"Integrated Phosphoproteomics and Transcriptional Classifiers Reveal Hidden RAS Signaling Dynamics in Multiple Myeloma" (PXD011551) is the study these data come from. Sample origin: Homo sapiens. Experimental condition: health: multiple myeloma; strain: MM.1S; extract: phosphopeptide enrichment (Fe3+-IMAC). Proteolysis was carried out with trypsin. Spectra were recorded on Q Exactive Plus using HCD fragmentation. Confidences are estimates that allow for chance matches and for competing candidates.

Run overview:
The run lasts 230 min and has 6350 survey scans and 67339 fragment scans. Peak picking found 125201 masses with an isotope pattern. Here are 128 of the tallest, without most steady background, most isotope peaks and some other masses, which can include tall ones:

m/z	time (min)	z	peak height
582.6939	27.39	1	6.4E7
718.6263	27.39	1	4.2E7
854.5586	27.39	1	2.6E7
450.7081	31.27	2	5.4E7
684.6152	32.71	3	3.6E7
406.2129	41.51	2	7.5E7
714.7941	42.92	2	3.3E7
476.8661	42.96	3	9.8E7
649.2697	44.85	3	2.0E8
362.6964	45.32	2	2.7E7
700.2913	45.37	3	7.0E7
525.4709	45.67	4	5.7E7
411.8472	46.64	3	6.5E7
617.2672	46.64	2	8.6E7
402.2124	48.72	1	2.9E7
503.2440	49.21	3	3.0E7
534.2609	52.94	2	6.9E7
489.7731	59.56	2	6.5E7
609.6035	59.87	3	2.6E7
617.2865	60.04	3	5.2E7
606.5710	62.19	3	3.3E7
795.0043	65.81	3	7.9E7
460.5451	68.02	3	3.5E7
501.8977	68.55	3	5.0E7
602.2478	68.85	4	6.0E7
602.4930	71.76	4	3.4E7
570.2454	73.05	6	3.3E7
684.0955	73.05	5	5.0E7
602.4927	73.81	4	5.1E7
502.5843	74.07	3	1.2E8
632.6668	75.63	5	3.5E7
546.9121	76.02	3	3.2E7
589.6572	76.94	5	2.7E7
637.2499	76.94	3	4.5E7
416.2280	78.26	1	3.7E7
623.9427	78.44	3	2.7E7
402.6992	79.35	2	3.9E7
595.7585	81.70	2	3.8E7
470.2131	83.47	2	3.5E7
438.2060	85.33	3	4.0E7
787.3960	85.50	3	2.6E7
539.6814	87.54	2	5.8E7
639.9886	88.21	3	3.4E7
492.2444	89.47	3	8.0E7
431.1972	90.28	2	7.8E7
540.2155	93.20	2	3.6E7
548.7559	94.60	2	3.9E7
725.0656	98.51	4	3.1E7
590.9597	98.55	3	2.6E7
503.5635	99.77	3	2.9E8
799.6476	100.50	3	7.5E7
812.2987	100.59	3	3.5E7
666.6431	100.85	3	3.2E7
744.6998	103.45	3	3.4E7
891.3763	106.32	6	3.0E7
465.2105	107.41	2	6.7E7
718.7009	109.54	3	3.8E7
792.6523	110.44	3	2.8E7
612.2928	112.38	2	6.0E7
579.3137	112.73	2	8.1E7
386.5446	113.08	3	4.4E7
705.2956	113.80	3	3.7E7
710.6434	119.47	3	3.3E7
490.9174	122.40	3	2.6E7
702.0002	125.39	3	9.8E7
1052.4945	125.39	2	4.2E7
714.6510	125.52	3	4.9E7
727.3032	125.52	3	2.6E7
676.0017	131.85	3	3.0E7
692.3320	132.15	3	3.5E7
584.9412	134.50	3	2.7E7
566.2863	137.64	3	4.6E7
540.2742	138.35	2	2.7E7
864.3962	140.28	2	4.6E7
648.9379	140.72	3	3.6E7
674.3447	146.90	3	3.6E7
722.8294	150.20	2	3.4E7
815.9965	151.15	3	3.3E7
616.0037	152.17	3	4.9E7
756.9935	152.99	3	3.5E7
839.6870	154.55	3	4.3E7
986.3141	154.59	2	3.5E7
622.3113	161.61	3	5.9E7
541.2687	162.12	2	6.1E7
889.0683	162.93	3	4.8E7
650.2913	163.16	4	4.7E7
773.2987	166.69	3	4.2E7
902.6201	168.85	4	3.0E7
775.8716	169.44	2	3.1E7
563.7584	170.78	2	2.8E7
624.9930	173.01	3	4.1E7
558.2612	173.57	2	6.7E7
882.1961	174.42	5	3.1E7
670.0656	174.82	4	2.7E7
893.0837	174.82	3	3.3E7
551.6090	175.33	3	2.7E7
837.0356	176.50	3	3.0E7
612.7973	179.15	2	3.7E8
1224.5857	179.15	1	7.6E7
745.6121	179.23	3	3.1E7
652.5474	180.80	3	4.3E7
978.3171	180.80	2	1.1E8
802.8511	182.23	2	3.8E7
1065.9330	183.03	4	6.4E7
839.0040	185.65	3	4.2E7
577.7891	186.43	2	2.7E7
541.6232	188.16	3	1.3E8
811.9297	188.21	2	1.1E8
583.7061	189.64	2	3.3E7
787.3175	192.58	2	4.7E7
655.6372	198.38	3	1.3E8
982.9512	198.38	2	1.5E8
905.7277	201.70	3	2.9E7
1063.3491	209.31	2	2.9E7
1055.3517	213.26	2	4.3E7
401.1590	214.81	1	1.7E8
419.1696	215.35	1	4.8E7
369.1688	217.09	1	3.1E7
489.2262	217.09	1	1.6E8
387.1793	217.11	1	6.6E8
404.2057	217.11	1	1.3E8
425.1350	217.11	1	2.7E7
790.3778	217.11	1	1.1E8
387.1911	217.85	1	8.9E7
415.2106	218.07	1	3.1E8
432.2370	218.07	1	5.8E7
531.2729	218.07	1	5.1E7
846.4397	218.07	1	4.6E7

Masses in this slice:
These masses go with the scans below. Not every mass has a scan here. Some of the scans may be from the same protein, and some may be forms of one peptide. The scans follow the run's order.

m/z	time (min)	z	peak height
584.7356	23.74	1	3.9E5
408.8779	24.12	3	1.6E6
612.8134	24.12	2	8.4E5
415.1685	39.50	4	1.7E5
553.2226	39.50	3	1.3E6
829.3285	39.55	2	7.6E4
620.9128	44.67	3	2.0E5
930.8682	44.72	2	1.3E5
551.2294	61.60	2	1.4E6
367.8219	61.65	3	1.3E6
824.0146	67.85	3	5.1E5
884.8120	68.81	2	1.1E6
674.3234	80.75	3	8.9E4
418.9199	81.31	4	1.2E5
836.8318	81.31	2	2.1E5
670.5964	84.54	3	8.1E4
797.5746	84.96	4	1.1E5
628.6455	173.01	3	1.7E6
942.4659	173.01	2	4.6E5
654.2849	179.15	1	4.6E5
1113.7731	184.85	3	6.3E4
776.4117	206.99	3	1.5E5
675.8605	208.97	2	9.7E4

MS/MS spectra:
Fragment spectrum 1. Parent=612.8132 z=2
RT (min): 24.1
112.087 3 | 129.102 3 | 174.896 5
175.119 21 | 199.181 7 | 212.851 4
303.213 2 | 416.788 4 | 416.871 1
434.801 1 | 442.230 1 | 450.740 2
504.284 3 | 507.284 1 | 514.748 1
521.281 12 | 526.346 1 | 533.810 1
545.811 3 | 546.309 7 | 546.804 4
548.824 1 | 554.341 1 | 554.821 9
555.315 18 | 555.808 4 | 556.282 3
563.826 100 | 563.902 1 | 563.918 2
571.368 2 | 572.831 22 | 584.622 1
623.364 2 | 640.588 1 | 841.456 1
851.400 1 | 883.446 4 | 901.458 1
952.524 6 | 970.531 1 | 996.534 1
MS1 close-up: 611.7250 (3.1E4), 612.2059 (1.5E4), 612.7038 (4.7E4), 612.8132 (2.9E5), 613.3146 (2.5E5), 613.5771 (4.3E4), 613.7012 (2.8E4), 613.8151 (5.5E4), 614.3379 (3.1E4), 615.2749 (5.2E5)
Explained peaks: {"y1": 175.119, "y2": 303.213, "y4": 504.284, "y9 2+": 556.282, "b5": 554.341, "y8-H3PO4 2+": 450.740, "y9-H3PO4 2+": 507.284, "b6-H3PO4": 623.364, "b9-H3PO4": 952.524, "a2": 199.181, "a5": 526.346, "p-H3PO4 2+": 563.826, "Imm-R-NH3": 112.087}
ID: LLGRNS(+79.97)NSKR
P(correct): 0.95
Next best: none found

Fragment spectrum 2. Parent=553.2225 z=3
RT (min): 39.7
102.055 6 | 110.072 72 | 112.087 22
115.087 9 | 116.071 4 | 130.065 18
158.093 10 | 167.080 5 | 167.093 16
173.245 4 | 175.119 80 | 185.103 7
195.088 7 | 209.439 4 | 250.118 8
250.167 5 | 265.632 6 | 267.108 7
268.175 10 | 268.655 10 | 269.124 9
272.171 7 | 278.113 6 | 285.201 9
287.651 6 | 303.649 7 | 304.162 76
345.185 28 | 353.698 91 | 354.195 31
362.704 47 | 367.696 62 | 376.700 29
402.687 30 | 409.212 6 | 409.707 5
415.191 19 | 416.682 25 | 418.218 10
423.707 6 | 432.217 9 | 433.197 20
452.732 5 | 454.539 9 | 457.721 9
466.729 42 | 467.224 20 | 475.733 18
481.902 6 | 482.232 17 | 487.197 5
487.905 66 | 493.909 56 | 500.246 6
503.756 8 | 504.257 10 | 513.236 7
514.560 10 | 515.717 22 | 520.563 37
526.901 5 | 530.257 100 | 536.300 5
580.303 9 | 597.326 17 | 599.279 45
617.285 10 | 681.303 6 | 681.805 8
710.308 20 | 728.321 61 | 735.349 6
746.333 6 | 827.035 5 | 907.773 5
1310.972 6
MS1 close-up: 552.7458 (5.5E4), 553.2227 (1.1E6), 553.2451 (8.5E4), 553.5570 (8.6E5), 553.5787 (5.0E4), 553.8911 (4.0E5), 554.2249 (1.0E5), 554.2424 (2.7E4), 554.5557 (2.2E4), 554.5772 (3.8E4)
Explained peaks: {"y1": 175.119, "y2": 304.162, "y4": 530.257, "y4 2+": 265.632, "b2": 285.201, "b6 2+": 416.682, "y1-NH3": 158.093, "y3-H2O": 415.191, "y5-H3PO4": 599.279, "y6-H3PO4": 728.321, "b2-NH3": 268.175, "b5-H3PO4": 597.326, "b6-H3PO4 2+": 367.696, "b7-H3PO4 2+": 432.217, "b8-H3PO4 2+": 515.717, "p-H3PO4 3+": 520.563, "internal GH-CO": 167.093, "internal GH": 195.088, "internal HE": 267.108, "Imm-E": 102.055, "Imm-H": 110.072, "Imm-R-NH3": 112.087}
ID: KRS(+79.97)WGHES(+79.97)PEER
P(correct): 0.99
Next best: none found

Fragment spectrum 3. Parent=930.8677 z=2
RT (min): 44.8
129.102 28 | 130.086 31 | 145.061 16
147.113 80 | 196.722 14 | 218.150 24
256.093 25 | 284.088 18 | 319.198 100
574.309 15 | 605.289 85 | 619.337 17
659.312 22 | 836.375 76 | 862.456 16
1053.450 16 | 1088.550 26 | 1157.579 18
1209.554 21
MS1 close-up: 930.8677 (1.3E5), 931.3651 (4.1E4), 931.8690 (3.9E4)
Explained peaks: {"y1": 147.113, "y2": 218.150, "y3": 319.198, "y6": 619.337, "y8": 862.456, "y10": 1088.550, "b2": 145.061, "y1-H2O": 129.102, "y1-NH3": 130.086, "y11-H3PO4": 1157.579, "y12-H3PO4 2+": 659.312, "b3-H2O": 256.093}
ID: GSEGDC(+57.02)S(+79.97)PEDKNSVTAK
P(correct): 0.99
Next best: none found

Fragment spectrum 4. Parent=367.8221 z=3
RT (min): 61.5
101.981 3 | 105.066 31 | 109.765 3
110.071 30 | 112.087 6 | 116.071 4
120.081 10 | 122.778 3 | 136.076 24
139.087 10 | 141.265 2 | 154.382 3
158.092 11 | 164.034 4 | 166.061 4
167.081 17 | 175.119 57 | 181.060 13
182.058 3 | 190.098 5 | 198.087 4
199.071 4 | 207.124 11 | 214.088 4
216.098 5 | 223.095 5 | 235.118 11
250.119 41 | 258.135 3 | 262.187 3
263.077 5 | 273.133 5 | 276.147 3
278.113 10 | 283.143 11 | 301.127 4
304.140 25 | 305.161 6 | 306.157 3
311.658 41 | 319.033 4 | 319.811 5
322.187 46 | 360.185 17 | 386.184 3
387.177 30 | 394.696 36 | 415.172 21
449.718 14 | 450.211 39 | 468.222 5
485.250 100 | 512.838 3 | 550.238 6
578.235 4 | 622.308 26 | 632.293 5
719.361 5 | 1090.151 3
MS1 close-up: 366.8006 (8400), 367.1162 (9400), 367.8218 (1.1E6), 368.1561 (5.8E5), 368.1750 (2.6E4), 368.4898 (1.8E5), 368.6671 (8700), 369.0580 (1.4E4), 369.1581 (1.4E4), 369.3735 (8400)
Explained peaks: {"y1": 175.119, "y2": 322.187, "y3": 485.250, "y4": 622.308, "y4 2+": 311.658, "y5": 719.361, "y5 2+": 360.185, "b2": 216.098, "y1-NH3": 158.092, "y2-NH3": 305.161, "y3-NH3": 468.222, "y6-H3PO4 2+": 394.696, "b2-H2O": 198.087, "b2-NH3": 199.071, "internal PH-CO": 207.124, "internal PH": 235.118, "internal HY-CO": 273.133, "internal HY": 301.127, "Imm-H": 110.071, "Imm-R-NH3": 112.087, "Imm-F": 120.081, "Imm-Y": 136.076}
ID: SQS(+79.97)PHYFR
P(correct): 0.99
Next best: none found

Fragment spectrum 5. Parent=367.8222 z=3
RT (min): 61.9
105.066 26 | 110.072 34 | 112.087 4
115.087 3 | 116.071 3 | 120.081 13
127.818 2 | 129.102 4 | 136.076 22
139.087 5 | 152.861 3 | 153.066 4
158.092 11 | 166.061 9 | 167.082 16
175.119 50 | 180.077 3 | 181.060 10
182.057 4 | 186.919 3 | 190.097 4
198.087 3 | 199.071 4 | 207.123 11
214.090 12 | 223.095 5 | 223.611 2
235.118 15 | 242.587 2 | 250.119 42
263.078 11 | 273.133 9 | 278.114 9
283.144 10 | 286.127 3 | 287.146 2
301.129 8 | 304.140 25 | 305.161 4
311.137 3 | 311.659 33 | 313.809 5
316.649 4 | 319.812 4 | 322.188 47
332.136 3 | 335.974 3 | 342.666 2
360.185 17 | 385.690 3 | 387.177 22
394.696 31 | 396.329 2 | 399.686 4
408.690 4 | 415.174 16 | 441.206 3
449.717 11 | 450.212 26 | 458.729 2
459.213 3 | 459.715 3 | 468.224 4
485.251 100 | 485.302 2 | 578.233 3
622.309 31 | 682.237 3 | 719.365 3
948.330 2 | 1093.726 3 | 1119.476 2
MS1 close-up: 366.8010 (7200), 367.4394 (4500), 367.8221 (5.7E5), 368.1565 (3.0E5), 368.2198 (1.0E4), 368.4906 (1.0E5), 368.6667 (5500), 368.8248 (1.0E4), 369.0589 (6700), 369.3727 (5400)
Same precursor as scan 4 and at about the same time. The peaks in common include scan 4's y1, y2, y3, y4, y4 2+, y5 and y5 2+.
Explained peaks: {"y1": 175.119, "y2": 322.188, "y3": 485.251, "y4": 622.309, "y4 2+": 311.659, "y5": 719.365, "y5 2+": 360.185, "y1-NH3": 158.092, "y2-NH3": 305.161, "y3-NH3": 468.224, "y6-H3PO4 2+": 394.696, "y7-H3PO4 2+": 458.729, "b2-H2O": 198.087, "b2-NH3": 199.071, "internal PH-CO": 207.123, "internal PH": 235.118, "internal HY-CO": 273.133, "internal YF-CO": 283.144, "internal HY": 301.129, "internal YF": 311.137, "Imm-H": 110.072, "Imm-R-NH3": 112.087, "Imm-F": 120.081, "Imm-Y": 136.076}
ID: SQS(+79.97)PHYFR
P(correct): 0.99
Next best: none found

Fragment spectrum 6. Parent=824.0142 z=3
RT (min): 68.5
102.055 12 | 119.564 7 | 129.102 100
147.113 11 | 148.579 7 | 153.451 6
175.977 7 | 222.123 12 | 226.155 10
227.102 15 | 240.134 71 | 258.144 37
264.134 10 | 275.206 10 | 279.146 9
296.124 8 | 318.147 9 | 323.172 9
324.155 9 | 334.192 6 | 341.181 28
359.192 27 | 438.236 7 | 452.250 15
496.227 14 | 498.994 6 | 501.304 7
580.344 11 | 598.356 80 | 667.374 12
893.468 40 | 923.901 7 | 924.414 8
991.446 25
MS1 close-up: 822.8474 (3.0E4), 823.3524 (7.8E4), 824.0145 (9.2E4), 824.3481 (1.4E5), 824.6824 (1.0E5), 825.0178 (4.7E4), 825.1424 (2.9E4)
Explained peaks: {"y1": 147.113, "b8": 991.446, "y1-H2O": 129.102, "Imm-E": 102.055}
ID: TVEC(+57.02)TTWLLC(+57.02)TC(+57.02)MDT(+79.97)GEALK with an M+1 precursor
P(correct): 0.35
Next best: TVEC(+57.02)TTWLLC(+57.02)T(+79.97)C(+57.02)MDTGEALK with an M+1 precursor (0.10)
Positional isomers that this scan does not fully resolve.

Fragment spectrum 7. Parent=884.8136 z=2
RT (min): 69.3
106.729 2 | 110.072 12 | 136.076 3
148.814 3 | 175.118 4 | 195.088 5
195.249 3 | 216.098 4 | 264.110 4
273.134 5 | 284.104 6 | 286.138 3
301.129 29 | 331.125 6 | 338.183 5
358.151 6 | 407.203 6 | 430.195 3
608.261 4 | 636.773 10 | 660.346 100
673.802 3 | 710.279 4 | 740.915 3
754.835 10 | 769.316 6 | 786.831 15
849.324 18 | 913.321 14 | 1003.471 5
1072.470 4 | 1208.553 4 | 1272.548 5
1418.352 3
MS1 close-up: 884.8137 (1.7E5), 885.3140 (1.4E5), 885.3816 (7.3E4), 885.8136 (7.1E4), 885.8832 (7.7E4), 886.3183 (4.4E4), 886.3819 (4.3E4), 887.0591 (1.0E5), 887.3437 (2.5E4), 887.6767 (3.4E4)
Explained peaks: {"y1": 175.118, "y2": 338.183, "b2": 301.129, "b3": 358.151, "y3-H3PO4": 407.203, "y6-H3PO4": 660.346, "b8-H3PO4": 913.321, "a2": 273.134, "internal HG": 195.088, "Imm-H": 110.072, "Imm-Y": 136.076}
ID: YHGHSM(+15.99)S(+79.97)DPGVS(+79.97)YR
P(correct): 0.45
Next best: YHGHS(+79.97)M(+15.99)SDPGVS(+79.97)YR (0.45)
Positional isomers that this scan does not fully resolve.

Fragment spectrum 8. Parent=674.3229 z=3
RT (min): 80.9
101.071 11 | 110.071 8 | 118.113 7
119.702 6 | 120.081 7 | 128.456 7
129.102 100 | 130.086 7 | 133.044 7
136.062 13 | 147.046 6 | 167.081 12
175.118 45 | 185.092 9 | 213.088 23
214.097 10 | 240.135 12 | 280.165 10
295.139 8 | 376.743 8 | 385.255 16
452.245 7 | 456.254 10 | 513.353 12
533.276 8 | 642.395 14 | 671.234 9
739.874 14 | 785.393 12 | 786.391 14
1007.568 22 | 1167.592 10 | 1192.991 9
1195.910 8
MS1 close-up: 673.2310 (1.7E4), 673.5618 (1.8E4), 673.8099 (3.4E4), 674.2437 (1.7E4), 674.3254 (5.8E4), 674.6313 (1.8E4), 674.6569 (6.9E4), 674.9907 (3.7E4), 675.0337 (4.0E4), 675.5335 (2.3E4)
Explained peaks: {"y1": 175.118, "y3": 385.255, "y4": 513.353, "y5": 642.395, "y9-H3PO4": 1007.568, "y10-H3PO4": 1167.592, "y13-H3PO4 2+": 739.874, "Imm-Q": 101.071, "Imm-C(cam)": 133.044}
ID: KSTQPDVC(+57.02)AS(+79.97)PQEKPLR
P(correct): 0.90
Next best: none found

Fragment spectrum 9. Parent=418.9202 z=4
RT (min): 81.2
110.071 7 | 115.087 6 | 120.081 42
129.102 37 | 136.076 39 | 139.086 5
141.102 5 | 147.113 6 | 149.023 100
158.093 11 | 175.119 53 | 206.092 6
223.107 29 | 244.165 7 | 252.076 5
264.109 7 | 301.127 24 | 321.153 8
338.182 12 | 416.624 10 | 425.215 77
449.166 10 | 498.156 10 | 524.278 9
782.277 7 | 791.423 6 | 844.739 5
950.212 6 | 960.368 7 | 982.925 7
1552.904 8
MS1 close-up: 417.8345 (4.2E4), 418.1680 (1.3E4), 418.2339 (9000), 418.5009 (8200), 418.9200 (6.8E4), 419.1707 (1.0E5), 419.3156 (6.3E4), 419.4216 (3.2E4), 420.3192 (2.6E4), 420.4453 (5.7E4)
Explained peaks: {"y1": 175.119, "y2": 338.182, "y3": 425.215, "y4": 524.278, "b2": 301.127, "b8 2+": 498.156, "y1-NH3": 158.093, "y2-NH3": 321.153, "b8-H3PO4 2+": 449.166, "Imm-H": 110.071, "Imm-Y": 136.076}
ID: YHGHS(+79.97)MSDPGVSYR
P(correct): 0.50
Next best: YHGHSMS(+79.97)DPGVSYR (0.35)
Positional isomers that this scan does not fully resolve.

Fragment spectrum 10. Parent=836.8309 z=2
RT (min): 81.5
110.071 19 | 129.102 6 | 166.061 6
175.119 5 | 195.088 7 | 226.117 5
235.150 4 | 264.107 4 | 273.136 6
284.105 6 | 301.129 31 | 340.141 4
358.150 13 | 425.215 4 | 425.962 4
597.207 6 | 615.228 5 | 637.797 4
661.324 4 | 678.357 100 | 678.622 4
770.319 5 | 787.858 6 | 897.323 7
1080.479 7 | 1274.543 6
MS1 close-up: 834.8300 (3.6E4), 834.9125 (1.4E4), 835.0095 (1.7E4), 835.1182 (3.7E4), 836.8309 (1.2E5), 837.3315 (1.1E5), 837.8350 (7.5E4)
Explained peaks: {"y1": 175.119, "y3": 425.215, "y6": 678.357, "b2": 301.129, "b3": 358.150, "y6-NH3": 661.324, "y10-H3PO4": 1080.479, "b3-H2O": 340.141, "b8-H3PO4": 897.323, "a2": 273.136, "internal HG": 195.088, "Imm-H": 110.071}
ID: YHGHS(+79.97)MSDPGVSYR
P(correct): 0.45
Next best: YHGHSMS(+79.97)DPGVSYR (0.45)
Positional isomers that this scan does not fully resolve.

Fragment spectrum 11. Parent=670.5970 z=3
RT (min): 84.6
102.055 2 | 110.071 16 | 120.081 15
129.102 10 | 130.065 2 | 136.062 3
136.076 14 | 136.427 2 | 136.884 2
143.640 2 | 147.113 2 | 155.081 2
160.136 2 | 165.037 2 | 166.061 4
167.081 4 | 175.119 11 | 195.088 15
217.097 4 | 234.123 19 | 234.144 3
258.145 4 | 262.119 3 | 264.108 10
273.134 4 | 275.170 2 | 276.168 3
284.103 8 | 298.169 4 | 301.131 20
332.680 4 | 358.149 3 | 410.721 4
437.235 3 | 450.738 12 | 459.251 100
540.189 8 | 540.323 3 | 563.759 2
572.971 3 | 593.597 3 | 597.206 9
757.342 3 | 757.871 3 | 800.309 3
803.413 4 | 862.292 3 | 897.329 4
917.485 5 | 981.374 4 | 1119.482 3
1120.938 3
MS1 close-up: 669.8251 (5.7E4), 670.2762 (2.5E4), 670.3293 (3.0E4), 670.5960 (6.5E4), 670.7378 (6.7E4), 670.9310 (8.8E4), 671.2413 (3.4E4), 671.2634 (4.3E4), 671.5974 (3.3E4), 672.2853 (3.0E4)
Explained peaks: {"y1": 175.119, "y2": 276.168, "y4 2+": 298.169, "b2": 301.131, "b3": 358.149, "y5-H3PO4 2+": 332.680, "y7-H3PO4 2+": 410.721, "y8-H3PO4": 917.485, "y8-H3PO4 2+": 459.251, "b8-H3PO4": 897.329, "a2": 273.134, "internal PG": 155.081, "internal HG": 195.088, "Imm-H": 110.071, "Imm-Y": 136.076}
ID: YHGHS(+79.97)MSDPGVS(+79.97)YRTR
P(correct): 0.60
Next best: YHGHSMS(+79.97)DPGVS(+79.97)YRTR (0.30)
Positional isomers that this scan does not fully resolve.

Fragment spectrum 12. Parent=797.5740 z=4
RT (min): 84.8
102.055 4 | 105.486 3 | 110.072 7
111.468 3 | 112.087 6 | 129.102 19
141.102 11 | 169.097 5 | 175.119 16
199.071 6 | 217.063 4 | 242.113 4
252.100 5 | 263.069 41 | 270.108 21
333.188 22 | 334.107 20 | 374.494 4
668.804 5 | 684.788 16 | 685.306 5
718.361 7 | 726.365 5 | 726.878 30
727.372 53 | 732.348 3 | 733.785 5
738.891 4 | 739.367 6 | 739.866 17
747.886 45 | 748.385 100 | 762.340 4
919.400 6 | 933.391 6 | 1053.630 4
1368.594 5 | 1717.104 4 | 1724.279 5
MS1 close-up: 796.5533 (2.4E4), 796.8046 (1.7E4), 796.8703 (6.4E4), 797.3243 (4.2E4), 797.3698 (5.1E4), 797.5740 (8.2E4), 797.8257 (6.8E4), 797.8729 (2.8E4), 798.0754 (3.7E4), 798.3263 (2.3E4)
Explained peaks: {"y1": 175.119, "y3": 333.188, "y14 2+": 733.785, "b2": 263.069, "b3": 334.107, "y9-H3PO4": 933.391, "y14-H3PO4 2+": 684.788, "b2-CH4SO": 199.071, "b3-CH4SO": 270.108, "Imm-E": 102.055, "Imm-H": 110.072, "Imm-R-NH3": 112.087}
ID: M(+15.99)DAPASGSAC(+57.02)SGLNKQEPGGSHGS(+79.97)ETEDTGR with an M+1 precursor
P(correct): 0.30
Next best: M(+15.99)DAPASGSAC(+57.02)SGLNKQEPGGSHGSET(+79.97)EDTGR with an M+1 precursor (0.20)
Positional isomers that this scan does not fully resolve.

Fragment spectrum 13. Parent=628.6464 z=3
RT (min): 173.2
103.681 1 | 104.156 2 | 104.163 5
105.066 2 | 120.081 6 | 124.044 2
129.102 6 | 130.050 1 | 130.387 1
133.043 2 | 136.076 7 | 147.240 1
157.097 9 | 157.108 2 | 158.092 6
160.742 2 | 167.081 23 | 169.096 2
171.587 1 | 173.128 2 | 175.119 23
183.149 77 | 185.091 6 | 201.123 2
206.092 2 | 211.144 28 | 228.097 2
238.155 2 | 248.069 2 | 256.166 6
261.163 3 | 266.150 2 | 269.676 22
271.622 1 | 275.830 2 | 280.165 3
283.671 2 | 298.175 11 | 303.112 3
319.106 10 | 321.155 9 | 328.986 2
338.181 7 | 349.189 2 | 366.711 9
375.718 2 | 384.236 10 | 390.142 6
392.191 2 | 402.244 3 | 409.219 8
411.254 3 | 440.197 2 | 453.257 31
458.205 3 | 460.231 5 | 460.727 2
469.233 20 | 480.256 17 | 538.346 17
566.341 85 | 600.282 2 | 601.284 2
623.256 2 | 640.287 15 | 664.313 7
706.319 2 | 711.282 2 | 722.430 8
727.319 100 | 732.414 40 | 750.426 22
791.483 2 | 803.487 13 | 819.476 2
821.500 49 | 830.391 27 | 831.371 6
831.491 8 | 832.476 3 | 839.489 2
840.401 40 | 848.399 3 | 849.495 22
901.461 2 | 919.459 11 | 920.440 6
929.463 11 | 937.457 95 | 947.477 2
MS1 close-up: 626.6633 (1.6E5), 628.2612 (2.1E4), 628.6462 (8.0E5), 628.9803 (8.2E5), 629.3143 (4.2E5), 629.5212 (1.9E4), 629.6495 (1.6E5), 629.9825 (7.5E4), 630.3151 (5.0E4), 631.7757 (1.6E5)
Explained peaks: {"y1": 175.119, "y2": 338.181, "y3": 409.219, "y4": 480.256, "y5": 640.287, "y6": 727.319, "y7": 840.401, "y8": 937.457, "y8 2+": 469.233, "b3": 384.236, "b5": 664.313, "b7": 848.399, "b8": 947.477, "y1-H2O": 157.108, "y1-NH3": 158.092, "y2-NH3": 321.155, "y3-NH3": 392.191, "y5-NH3": 623.256, "y8-H2O": 919.459, "y8-NH3": 920.440, "y8-H2O 2+": 460.231, "b2-NH3 2+": 120.081, "b4-H3PO4": 453.257, "b5-H3PO4": 566.341, "b5-H3PO4 2+": 283.671, "b7-H3PO4": 750.426, "b7-H2O": 830.391, "b7-NH3": 831.371, "b7-H3PO4 2+": 375.718, "b8-H3PO4": 849.495, "b8-H2O": 929.463, "internal PS-CO": 157.097, "internal PS-H2O": 167.081, "internal LS-CO": 173.128, "internal LP-CO": 183.149, "internal PS": 185.091, "internal LS": 201.123, "internal LP": 211.144, "internal SC(+57.02)": 248.069, "internal LPS-H2O": 280.165, "internal LPS": 298.175, "internal C(+57.02)AA": 303.112, "internal SC(+57.02)A": 319.106, "internal SC(+57.02)AA": 390.142, "internal PLSC(+57.02)": 458.205, "internal PLSC(+57.02)AA": 600.282, "Imm-C(cam)": 133.043, "Imm-Y": 136.076}
ID: RVQS(+79.97)LPSVPLSC(+57.02)AAYR
P(correct): 0.99
Next best: none found

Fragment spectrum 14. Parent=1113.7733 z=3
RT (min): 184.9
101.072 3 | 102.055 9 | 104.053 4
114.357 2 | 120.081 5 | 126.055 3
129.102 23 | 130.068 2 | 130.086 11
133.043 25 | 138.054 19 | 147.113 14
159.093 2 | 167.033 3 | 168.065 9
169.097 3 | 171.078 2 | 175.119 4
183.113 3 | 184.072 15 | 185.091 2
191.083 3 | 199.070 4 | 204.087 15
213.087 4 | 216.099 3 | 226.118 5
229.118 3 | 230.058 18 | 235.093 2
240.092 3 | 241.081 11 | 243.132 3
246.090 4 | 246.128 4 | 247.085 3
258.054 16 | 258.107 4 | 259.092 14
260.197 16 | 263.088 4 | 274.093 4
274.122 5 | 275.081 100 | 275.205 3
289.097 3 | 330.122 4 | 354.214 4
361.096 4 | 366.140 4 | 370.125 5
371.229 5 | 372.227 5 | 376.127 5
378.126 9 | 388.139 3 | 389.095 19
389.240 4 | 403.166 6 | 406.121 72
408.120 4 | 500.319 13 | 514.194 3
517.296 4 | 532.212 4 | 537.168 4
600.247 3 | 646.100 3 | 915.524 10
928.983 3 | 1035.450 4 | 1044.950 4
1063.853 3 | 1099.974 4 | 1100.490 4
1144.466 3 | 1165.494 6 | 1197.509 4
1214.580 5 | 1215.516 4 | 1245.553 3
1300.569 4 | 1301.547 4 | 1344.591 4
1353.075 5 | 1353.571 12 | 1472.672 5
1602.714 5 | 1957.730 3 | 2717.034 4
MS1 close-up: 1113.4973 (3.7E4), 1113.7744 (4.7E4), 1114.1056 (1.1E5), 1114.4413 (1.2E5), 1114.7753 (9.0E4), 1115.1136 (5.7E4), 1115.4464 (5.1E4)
Explained peaks: {"y1": 147.113, "y2": 260.197, "y3": 389.240, "y4": 517.296, "y7": 915.524, "b2": 275.081, "b3": 406.121, "y1-H2O": 129.102, "y1-NH3": 130.086, "y3-H2O": 371.229, "y12-H3PO4": 1472.672, "y20-H3PO4 2+": 1245.553, "b2-NH3": 258.054, "b3-NH3": 389.095, "a1": 133.043, "a2": 247.085, "a3": 378.126, "internal SQ": 216.099, "internal EV": 229.118, "internal MM-CO": 235.093, "internal EE-H2O": 241.081, "internal LE": 243.132, "internal NM": 246.090, "internal C(+57.02)L-CO": 246.128, "internal QE": 258.107, "internal EE": 259.092, "internal MM": 263.088, "internal C(+57.02)L": 274.122, "internal QC(+57.02)": 289.097, "internal SQC(+57.02)": 376.127, "internal C(+57.02)LE": 403.166, "Imm-Q": 101.072, "Imm-E": 102.055, "Imm-M": 104.053}
ID: C(+57.02)NMMSQC(+57.02)LEEEEVEEEDS(+79.97)DREIQELK
P(correct): 0.90
Next best: none found

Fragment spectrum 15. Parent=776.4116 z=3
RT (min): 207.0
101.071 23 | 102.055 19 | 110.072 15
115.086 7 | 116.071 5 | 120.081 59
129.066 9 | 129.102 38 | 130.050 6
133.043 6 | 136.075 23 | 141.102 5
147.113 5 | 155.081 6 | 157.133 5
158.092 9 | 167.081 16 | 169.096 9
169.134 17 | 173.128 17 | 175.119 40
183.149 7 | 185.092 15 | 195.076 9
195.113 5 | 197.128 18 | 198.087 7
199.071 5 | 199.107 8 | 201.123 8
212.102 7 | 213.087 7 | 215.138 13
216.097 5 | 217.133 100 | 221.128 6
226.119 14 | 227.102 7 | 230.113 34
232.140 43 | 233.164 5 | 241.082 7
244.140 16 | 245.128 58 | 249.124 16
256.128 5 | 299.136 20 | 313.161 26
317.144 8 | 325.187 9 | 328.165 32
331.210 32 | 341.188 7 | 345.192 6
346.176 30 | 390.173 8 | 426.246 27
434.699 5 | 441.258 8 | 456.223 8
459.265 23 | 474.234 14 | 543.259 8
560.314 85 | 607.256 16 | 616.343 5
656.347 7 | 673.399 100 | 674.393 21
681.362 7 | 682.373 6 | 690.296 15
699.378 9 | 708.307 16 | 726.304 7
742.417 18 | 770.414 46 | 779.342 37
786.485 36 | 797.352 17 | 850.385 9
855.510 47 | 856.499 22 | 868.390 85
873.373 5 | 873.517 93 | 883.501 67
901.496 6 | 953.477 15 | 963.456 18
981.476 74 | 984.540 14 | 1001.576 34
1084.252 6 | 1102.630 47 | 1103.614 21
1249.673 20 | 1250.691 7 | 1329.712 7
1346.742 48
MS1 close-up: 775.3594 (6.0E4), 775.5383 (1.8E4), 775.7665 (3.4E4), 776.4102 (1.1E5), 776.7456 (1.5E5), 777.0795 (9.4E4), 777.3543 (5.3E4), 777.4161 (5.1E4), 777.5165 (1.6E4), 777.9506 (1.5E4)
Explained peaks: {"y1": 175.119, "y2": 232.140, "y3": 331.210, "y4": 459.265, "y5": 560.314, "y6": 673.399, "y7": 786.485, "y8": 873.517, "y9": 1001.576, "y10": 1102.630, "y11": 1249.673, "y12": 1346.742, "b2": 244.140, "b7": 797.352, "b8": 868.390, "b8 2+": 434.699, "b9": 981.476, "y1-NH3": 158.092, "y4-H2O": 441.258, "y8-H2O": 855.510, "y8-NH3": 856.499, "y9-NH3": 984.540, "y11-H2O 2+": 616.343, "y12-NH3": 1329.712, "b3-H3PO4": 313.161, "b4-H3PO4": 426.246, "b5-H2O": 607.256, "b6-H2O": 708.307, "b7-H3PO4": 699.378, "b7-H2O": 779.342, "b7-H2O 2+": 390.173, "b8-H2O": 850.385, "b9-H3PO4": 883.501, "b9-H2O": 963.456, "a9": 953.477, "p-H2O 3+": 770.414, "internal SI-CO": 173.128, "internal LT-H2O": 197.128, "internal QS-H2O": 198.087, "internal SI": 201.123, "internal TQ-H2O": 212.102, "internal LT": 215.138, "internal QS": 216.097, "internal PF-CO": 217.133, "internal FT-CO": 221.128, "internal TQ": 230.113, "internal PF": 245.128, "internal FT": 249.124, "internal TQS-H2O": 299.136, "internal TQS": 317.144, "internal PFT-H2O": 328.165, "internal PFT": 346.176, "internal PFTQ": 474.234, "Imm-Q": 101.071, "Imm-F": 120.081}
ID: RSS(+79.97)LTTAALPFTQSILTQVGR
P(correct): 0.85
Next best: RS(+79.97)SLTTAALPFTQSILTQVGR (0.10)
Positional isomers that this scan does not fully resolve.

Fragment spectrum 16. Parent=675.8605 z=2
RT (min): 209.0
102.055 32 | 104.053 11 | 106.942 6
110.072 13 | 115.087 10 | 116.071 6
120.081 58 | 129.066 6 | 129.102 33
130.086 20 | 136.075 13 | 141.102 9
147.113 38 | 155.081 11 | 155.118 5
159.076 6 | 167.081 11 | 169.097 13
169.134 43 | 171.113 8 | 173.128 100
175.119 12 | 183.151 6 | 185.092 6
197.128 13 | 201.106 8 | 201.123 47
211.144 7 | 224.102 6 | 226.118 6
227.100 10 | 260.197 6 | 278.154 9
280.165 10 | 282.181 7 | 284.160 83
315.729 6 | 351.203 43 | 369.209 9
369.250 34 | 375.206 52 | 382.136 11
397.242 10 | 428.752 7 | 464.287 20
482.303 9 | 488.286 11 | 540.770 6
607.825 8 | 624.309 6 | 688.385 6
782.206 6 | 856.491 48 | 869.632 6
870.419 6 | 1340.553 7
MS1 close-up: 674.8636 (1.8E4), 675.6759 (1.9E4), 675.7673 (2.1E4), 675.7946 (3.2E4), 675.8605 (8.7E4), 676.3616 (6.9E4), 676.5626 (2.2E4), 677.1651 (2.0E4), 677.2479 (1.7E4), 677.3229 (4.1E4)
Explained peaks: {"y1": 147.113, "y2": 278.154, "y3": 375.206, "y4": 488.286, "y8": 856.491, "y8 2+": 428.752, "b2": 201.123, "b3": 382.136, "y1-H2O": 129.102, "y1-NH3": 130.086, "b3-H3PO4": 284.160, "b4-H3PO4": 397.242, "a2": 173.128, "internal PA-CO": 141.102, "internal PA": 169.097, "internal LP-CO": 183.151, "internal LP": 211.144, "internal LPA": 282.181, "internal PALS": 369.209, "Imm-M": 104.053}
ID: SLT(+79.97)LPALSLPMK
P(correct): 0.95
Next best: none found

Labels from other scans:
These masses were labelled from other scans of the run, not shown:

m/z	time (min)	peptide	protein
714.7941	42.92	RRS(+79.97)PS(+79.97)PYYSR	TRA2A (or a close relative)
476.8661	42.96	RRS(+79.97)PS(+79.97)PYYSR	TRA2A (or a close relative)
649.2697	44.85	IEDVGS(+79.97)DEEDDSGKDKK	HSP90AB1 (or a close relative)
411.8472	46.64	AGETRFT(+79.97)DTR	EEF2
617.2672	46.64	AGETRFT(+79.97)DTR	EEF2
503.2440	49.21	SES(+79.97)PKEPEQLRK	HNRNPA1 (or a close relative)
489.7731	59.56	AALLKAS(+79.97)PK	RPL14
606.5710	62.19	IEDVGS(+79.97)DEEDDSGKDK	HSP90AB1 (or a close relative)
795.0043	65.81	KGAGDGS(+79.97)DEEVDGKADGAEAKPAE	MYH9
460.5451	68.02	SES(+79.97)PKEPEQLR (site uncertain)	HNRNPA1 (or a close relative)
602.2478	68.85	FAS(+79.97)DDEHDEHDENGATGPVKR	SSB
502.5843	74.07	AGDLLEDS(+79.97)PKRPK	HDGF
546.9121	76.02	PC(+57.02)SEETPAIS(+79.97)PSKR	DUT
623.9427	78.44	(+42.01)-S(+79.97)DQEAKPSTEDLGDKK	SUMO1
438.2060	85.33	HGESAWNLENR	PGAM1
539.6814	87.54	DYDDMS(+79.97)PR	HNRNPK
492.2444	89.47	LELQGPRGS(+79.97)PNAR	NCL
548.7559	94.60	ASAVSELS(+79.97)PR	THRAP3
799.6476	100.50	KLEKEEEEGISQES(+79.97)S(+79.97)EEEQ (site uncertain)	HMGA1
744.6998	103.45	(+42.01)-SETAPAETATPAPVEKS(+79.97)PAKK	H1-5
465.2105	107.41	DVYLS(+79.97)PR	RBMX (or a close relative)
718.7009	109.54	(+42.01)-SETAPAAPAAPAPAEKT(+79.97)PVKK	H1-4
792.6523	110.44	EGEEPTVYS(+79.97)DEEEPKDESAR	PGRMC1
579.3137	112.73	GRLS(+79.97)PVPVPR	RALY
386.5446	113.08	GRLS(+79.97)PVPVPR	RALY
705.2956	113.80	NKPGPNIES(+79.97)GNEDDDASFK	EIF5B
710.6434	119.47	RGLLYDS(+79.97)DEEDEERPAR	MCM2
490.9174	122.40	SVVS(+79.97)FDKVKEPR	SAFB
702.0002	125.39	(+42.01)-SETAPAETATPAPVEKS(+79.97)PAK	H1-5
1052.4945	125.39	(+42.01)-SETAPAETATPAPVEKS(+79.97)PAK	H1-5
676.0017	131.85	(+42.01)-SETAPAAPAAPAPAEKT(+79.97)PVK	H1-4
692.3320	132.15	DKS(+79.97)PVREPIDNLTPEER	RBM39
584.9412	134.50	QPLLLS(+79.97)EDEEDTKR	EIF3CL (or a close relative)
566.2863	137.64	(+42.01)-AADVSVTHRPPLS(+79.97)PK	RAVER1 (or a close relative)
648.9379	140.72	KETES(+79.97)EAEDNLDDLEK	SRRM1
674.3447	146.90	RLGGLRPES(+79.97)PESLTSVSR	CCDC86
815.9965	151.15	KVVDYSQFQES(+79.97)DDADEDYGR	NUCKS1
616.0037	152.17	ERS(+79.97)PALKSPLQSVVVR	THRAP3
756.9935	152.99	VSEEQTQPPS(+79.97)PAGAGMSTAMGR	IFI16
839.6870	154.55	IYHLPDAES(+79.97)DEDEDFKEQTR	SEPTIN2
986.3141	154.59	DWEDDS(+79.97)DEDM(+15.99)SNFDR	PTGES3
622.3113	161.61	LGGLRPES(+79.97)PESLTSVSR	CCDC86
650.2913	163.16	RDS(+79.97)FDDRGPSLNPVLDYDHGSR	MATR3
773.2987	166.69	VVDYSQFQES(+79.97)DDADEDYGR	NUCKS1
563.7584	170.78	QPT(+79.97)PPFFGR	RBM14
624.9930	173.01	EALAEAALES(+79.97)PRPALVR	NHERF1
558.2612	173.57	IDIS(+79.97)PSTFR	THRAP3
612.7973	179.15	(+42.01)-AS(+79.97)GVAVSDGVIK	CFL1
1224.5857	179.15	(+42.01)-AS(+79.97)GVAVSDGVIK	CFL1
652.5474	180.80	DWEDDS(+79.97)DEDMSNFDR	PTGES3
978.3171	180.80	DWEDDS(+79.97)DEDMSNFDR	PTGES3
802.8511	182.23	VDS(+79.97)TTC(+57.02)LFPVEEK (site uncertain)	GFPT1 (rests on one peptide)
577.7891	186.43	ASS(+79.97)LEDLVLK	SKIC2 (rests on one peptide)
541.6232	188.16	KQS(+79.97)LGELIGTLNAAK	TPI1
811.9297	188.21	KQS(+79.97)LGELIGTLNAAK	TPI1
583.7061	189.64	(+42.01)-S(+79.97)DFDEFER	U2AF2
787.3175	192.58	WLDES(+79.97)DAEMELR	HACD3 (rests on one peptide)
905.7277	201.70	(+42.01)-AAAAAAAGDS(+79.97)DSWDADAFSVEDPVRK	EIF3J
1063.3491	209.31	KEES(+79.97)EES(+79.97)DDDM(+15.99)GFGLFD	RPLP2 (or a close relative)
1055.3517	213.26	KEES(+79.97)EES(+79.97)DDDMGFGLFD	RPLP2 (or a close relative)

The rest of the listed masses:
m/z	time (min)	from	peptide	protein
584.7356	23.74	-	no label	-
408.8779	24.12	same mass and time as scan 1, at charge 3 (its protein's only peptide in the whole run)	LLGRNS(+79.97)NSKR	CSDE1 (rests on one peptide)
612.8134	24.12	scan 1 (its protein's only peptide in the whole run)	LLGRNS(+79.97)NSKR	CSDE1 (rests on one peptide)
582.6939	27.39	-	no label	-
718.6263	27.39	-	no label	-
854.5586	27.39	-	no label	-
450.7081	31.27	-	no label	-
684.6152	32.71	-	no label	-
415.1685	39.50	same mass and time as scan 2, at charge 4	KRS(+79.97)WGHES(+79.97)PEER	GPATCH8
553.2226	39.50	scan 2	KRS(+79.97)WGHES(+79.97)PEER	GPATCH8
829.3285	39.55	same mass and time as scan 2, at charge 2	KRS(+79.97)WGHES(+79.97)PEER	GPATCH8
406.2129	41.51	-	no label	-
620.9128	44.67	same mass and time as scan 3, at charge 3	GSEGDC(+57.02)S(+79.97)PEDKNSVTAK	GPATCH8
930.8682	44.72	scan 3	GSEGDC(+57.02)S(+79.97)PEDKNSVTAK	GPATCH8
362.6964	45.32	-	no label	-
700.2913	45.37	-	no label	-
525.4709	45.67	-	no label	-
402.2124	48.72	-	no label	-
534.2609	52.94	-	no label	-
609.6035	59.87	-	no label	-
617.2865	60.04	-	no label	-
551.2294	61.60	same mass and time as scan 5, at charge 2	SQS(+79.97)PHYFR	GPATCH8
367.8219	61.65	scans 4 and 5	SQS(+79.97)PHYFR	GPATCH8
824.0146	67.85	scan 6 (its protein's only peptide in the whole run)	TVEC(+57.02)TTWLLC(+57.02)TC(+57.02)MDT(+79.97)GEALK with an M+1 precursor (only a guess)	SACS, if the peptide is right (rests on one peptide)
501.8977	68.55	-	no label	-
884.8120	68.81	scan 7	YHGHSM(+15.99)S(+79.97)DPGVS(+79.97)YR (site uncertain)	PDHA1 (or a close relative)
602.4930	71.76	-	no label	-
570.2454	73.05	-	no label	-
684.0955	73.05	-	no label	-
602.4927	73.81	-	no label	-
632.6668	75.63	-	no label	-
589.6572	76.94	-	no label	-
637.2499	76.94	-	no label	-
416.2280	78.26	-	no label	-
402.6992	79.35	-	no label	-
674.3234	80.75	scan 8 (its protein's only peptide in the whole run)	KSTQPDVC(+57.02)AS(+79.97)PQEKPLR	GON4L (rests on one peptide)
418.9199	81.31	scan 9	YHGHS(+79.97)MSDPGVSYR (site uncertain)	PDHA1 (or a close relative)
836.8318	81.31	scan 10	YHGHS(+79.97)MSDPGVSYR (site uncertain)	PDHA1 (or a close relative)
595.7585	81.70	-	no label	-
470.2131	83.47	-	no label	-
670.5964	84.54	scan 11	YHGHS(+79.97)MSDPGVS(+79.97)YRTR (site uncertain)	PDHA1 (or a close relative)
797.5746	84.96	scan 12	M(+15.99)DAPASGSAC(+57.02)SGLNKQEPGGSHGS(+79.97)ETEDTGR with an M+1 precursor (only a guess)	GPATCH8, if the peptide is right
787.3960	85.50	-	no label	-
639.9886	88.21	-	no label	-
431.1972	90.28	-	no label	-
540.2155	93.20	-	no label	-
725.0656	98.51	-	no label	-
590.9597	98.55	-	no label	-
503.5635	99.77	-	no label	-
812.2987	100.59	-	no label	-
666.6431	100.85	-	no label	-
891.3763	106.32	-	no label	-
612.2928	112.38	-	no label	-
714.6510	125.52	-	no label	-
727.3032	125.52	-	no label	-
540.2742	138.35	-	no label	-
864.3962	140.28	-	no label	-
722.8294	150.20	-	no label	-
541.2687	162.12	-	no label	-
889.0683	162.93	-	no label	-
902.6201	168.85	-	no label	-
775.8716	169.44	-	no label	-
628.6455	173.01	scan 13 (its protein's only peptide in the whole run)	RVQS(+79.97)LPSVPLSC(+57.02)AAYR	PNPLA2 (rests on one peptide)
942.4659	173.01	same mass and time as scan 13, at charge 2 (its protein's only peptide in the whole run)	RVQS(+79.97)LPSVPLSC(+57.02)AAYR	PNPLA2 (rests on one peptide)
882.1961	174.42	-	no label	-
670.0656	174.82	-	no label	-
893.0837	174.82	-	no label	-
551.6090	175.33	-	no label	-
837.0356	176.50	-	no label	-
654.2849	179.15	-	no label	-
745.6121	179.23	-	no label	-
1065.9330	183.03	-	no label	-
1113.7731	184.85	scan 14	C(+57.02)NMMSQC(+57.02)LEEEEVEEEDS(+79.97)DREIQELK	RUBCN
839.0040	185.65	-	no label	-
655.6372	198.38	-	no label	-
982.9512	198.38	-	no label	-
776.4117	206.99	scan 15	RSS(+79.97)LTTAALPFTQSILTQVGR (site uncertain)	TBC1D25
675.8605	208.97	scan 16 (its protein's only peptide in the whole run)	SLT(+79.97)LPALSLPMK	ARHGAP31 (rests on one peptide)
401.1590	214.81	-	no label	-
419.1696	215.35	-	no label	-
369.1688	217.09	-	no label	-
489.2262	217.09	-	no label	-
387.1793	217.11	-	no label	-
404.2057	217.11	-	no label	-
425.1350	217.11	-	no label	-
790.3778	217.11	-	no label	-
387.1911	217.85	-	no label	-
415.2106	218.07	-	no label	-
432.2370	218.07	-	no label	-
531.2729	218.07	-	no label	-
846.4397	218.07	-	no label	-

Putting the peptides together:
- Scans 2, 3, 4 and 5: 3 peptides of G patch domain-containing protein 8 (GPATCH8, Q9UKJ3). These scans cover residues 1007-1018, 1033-1040 and 1075-1091 of its 1502 residues. Scan 12 may belong here too.
- Scans 7, 9, 10 and 11: 2 peptides of Pyruvate dehydrogenase E1 component subunit alpha, somatic form, mitochondrial (PDHA1, P08559). These scans cover residues 289-304 of its 390 residues. Each could also come from a close relative.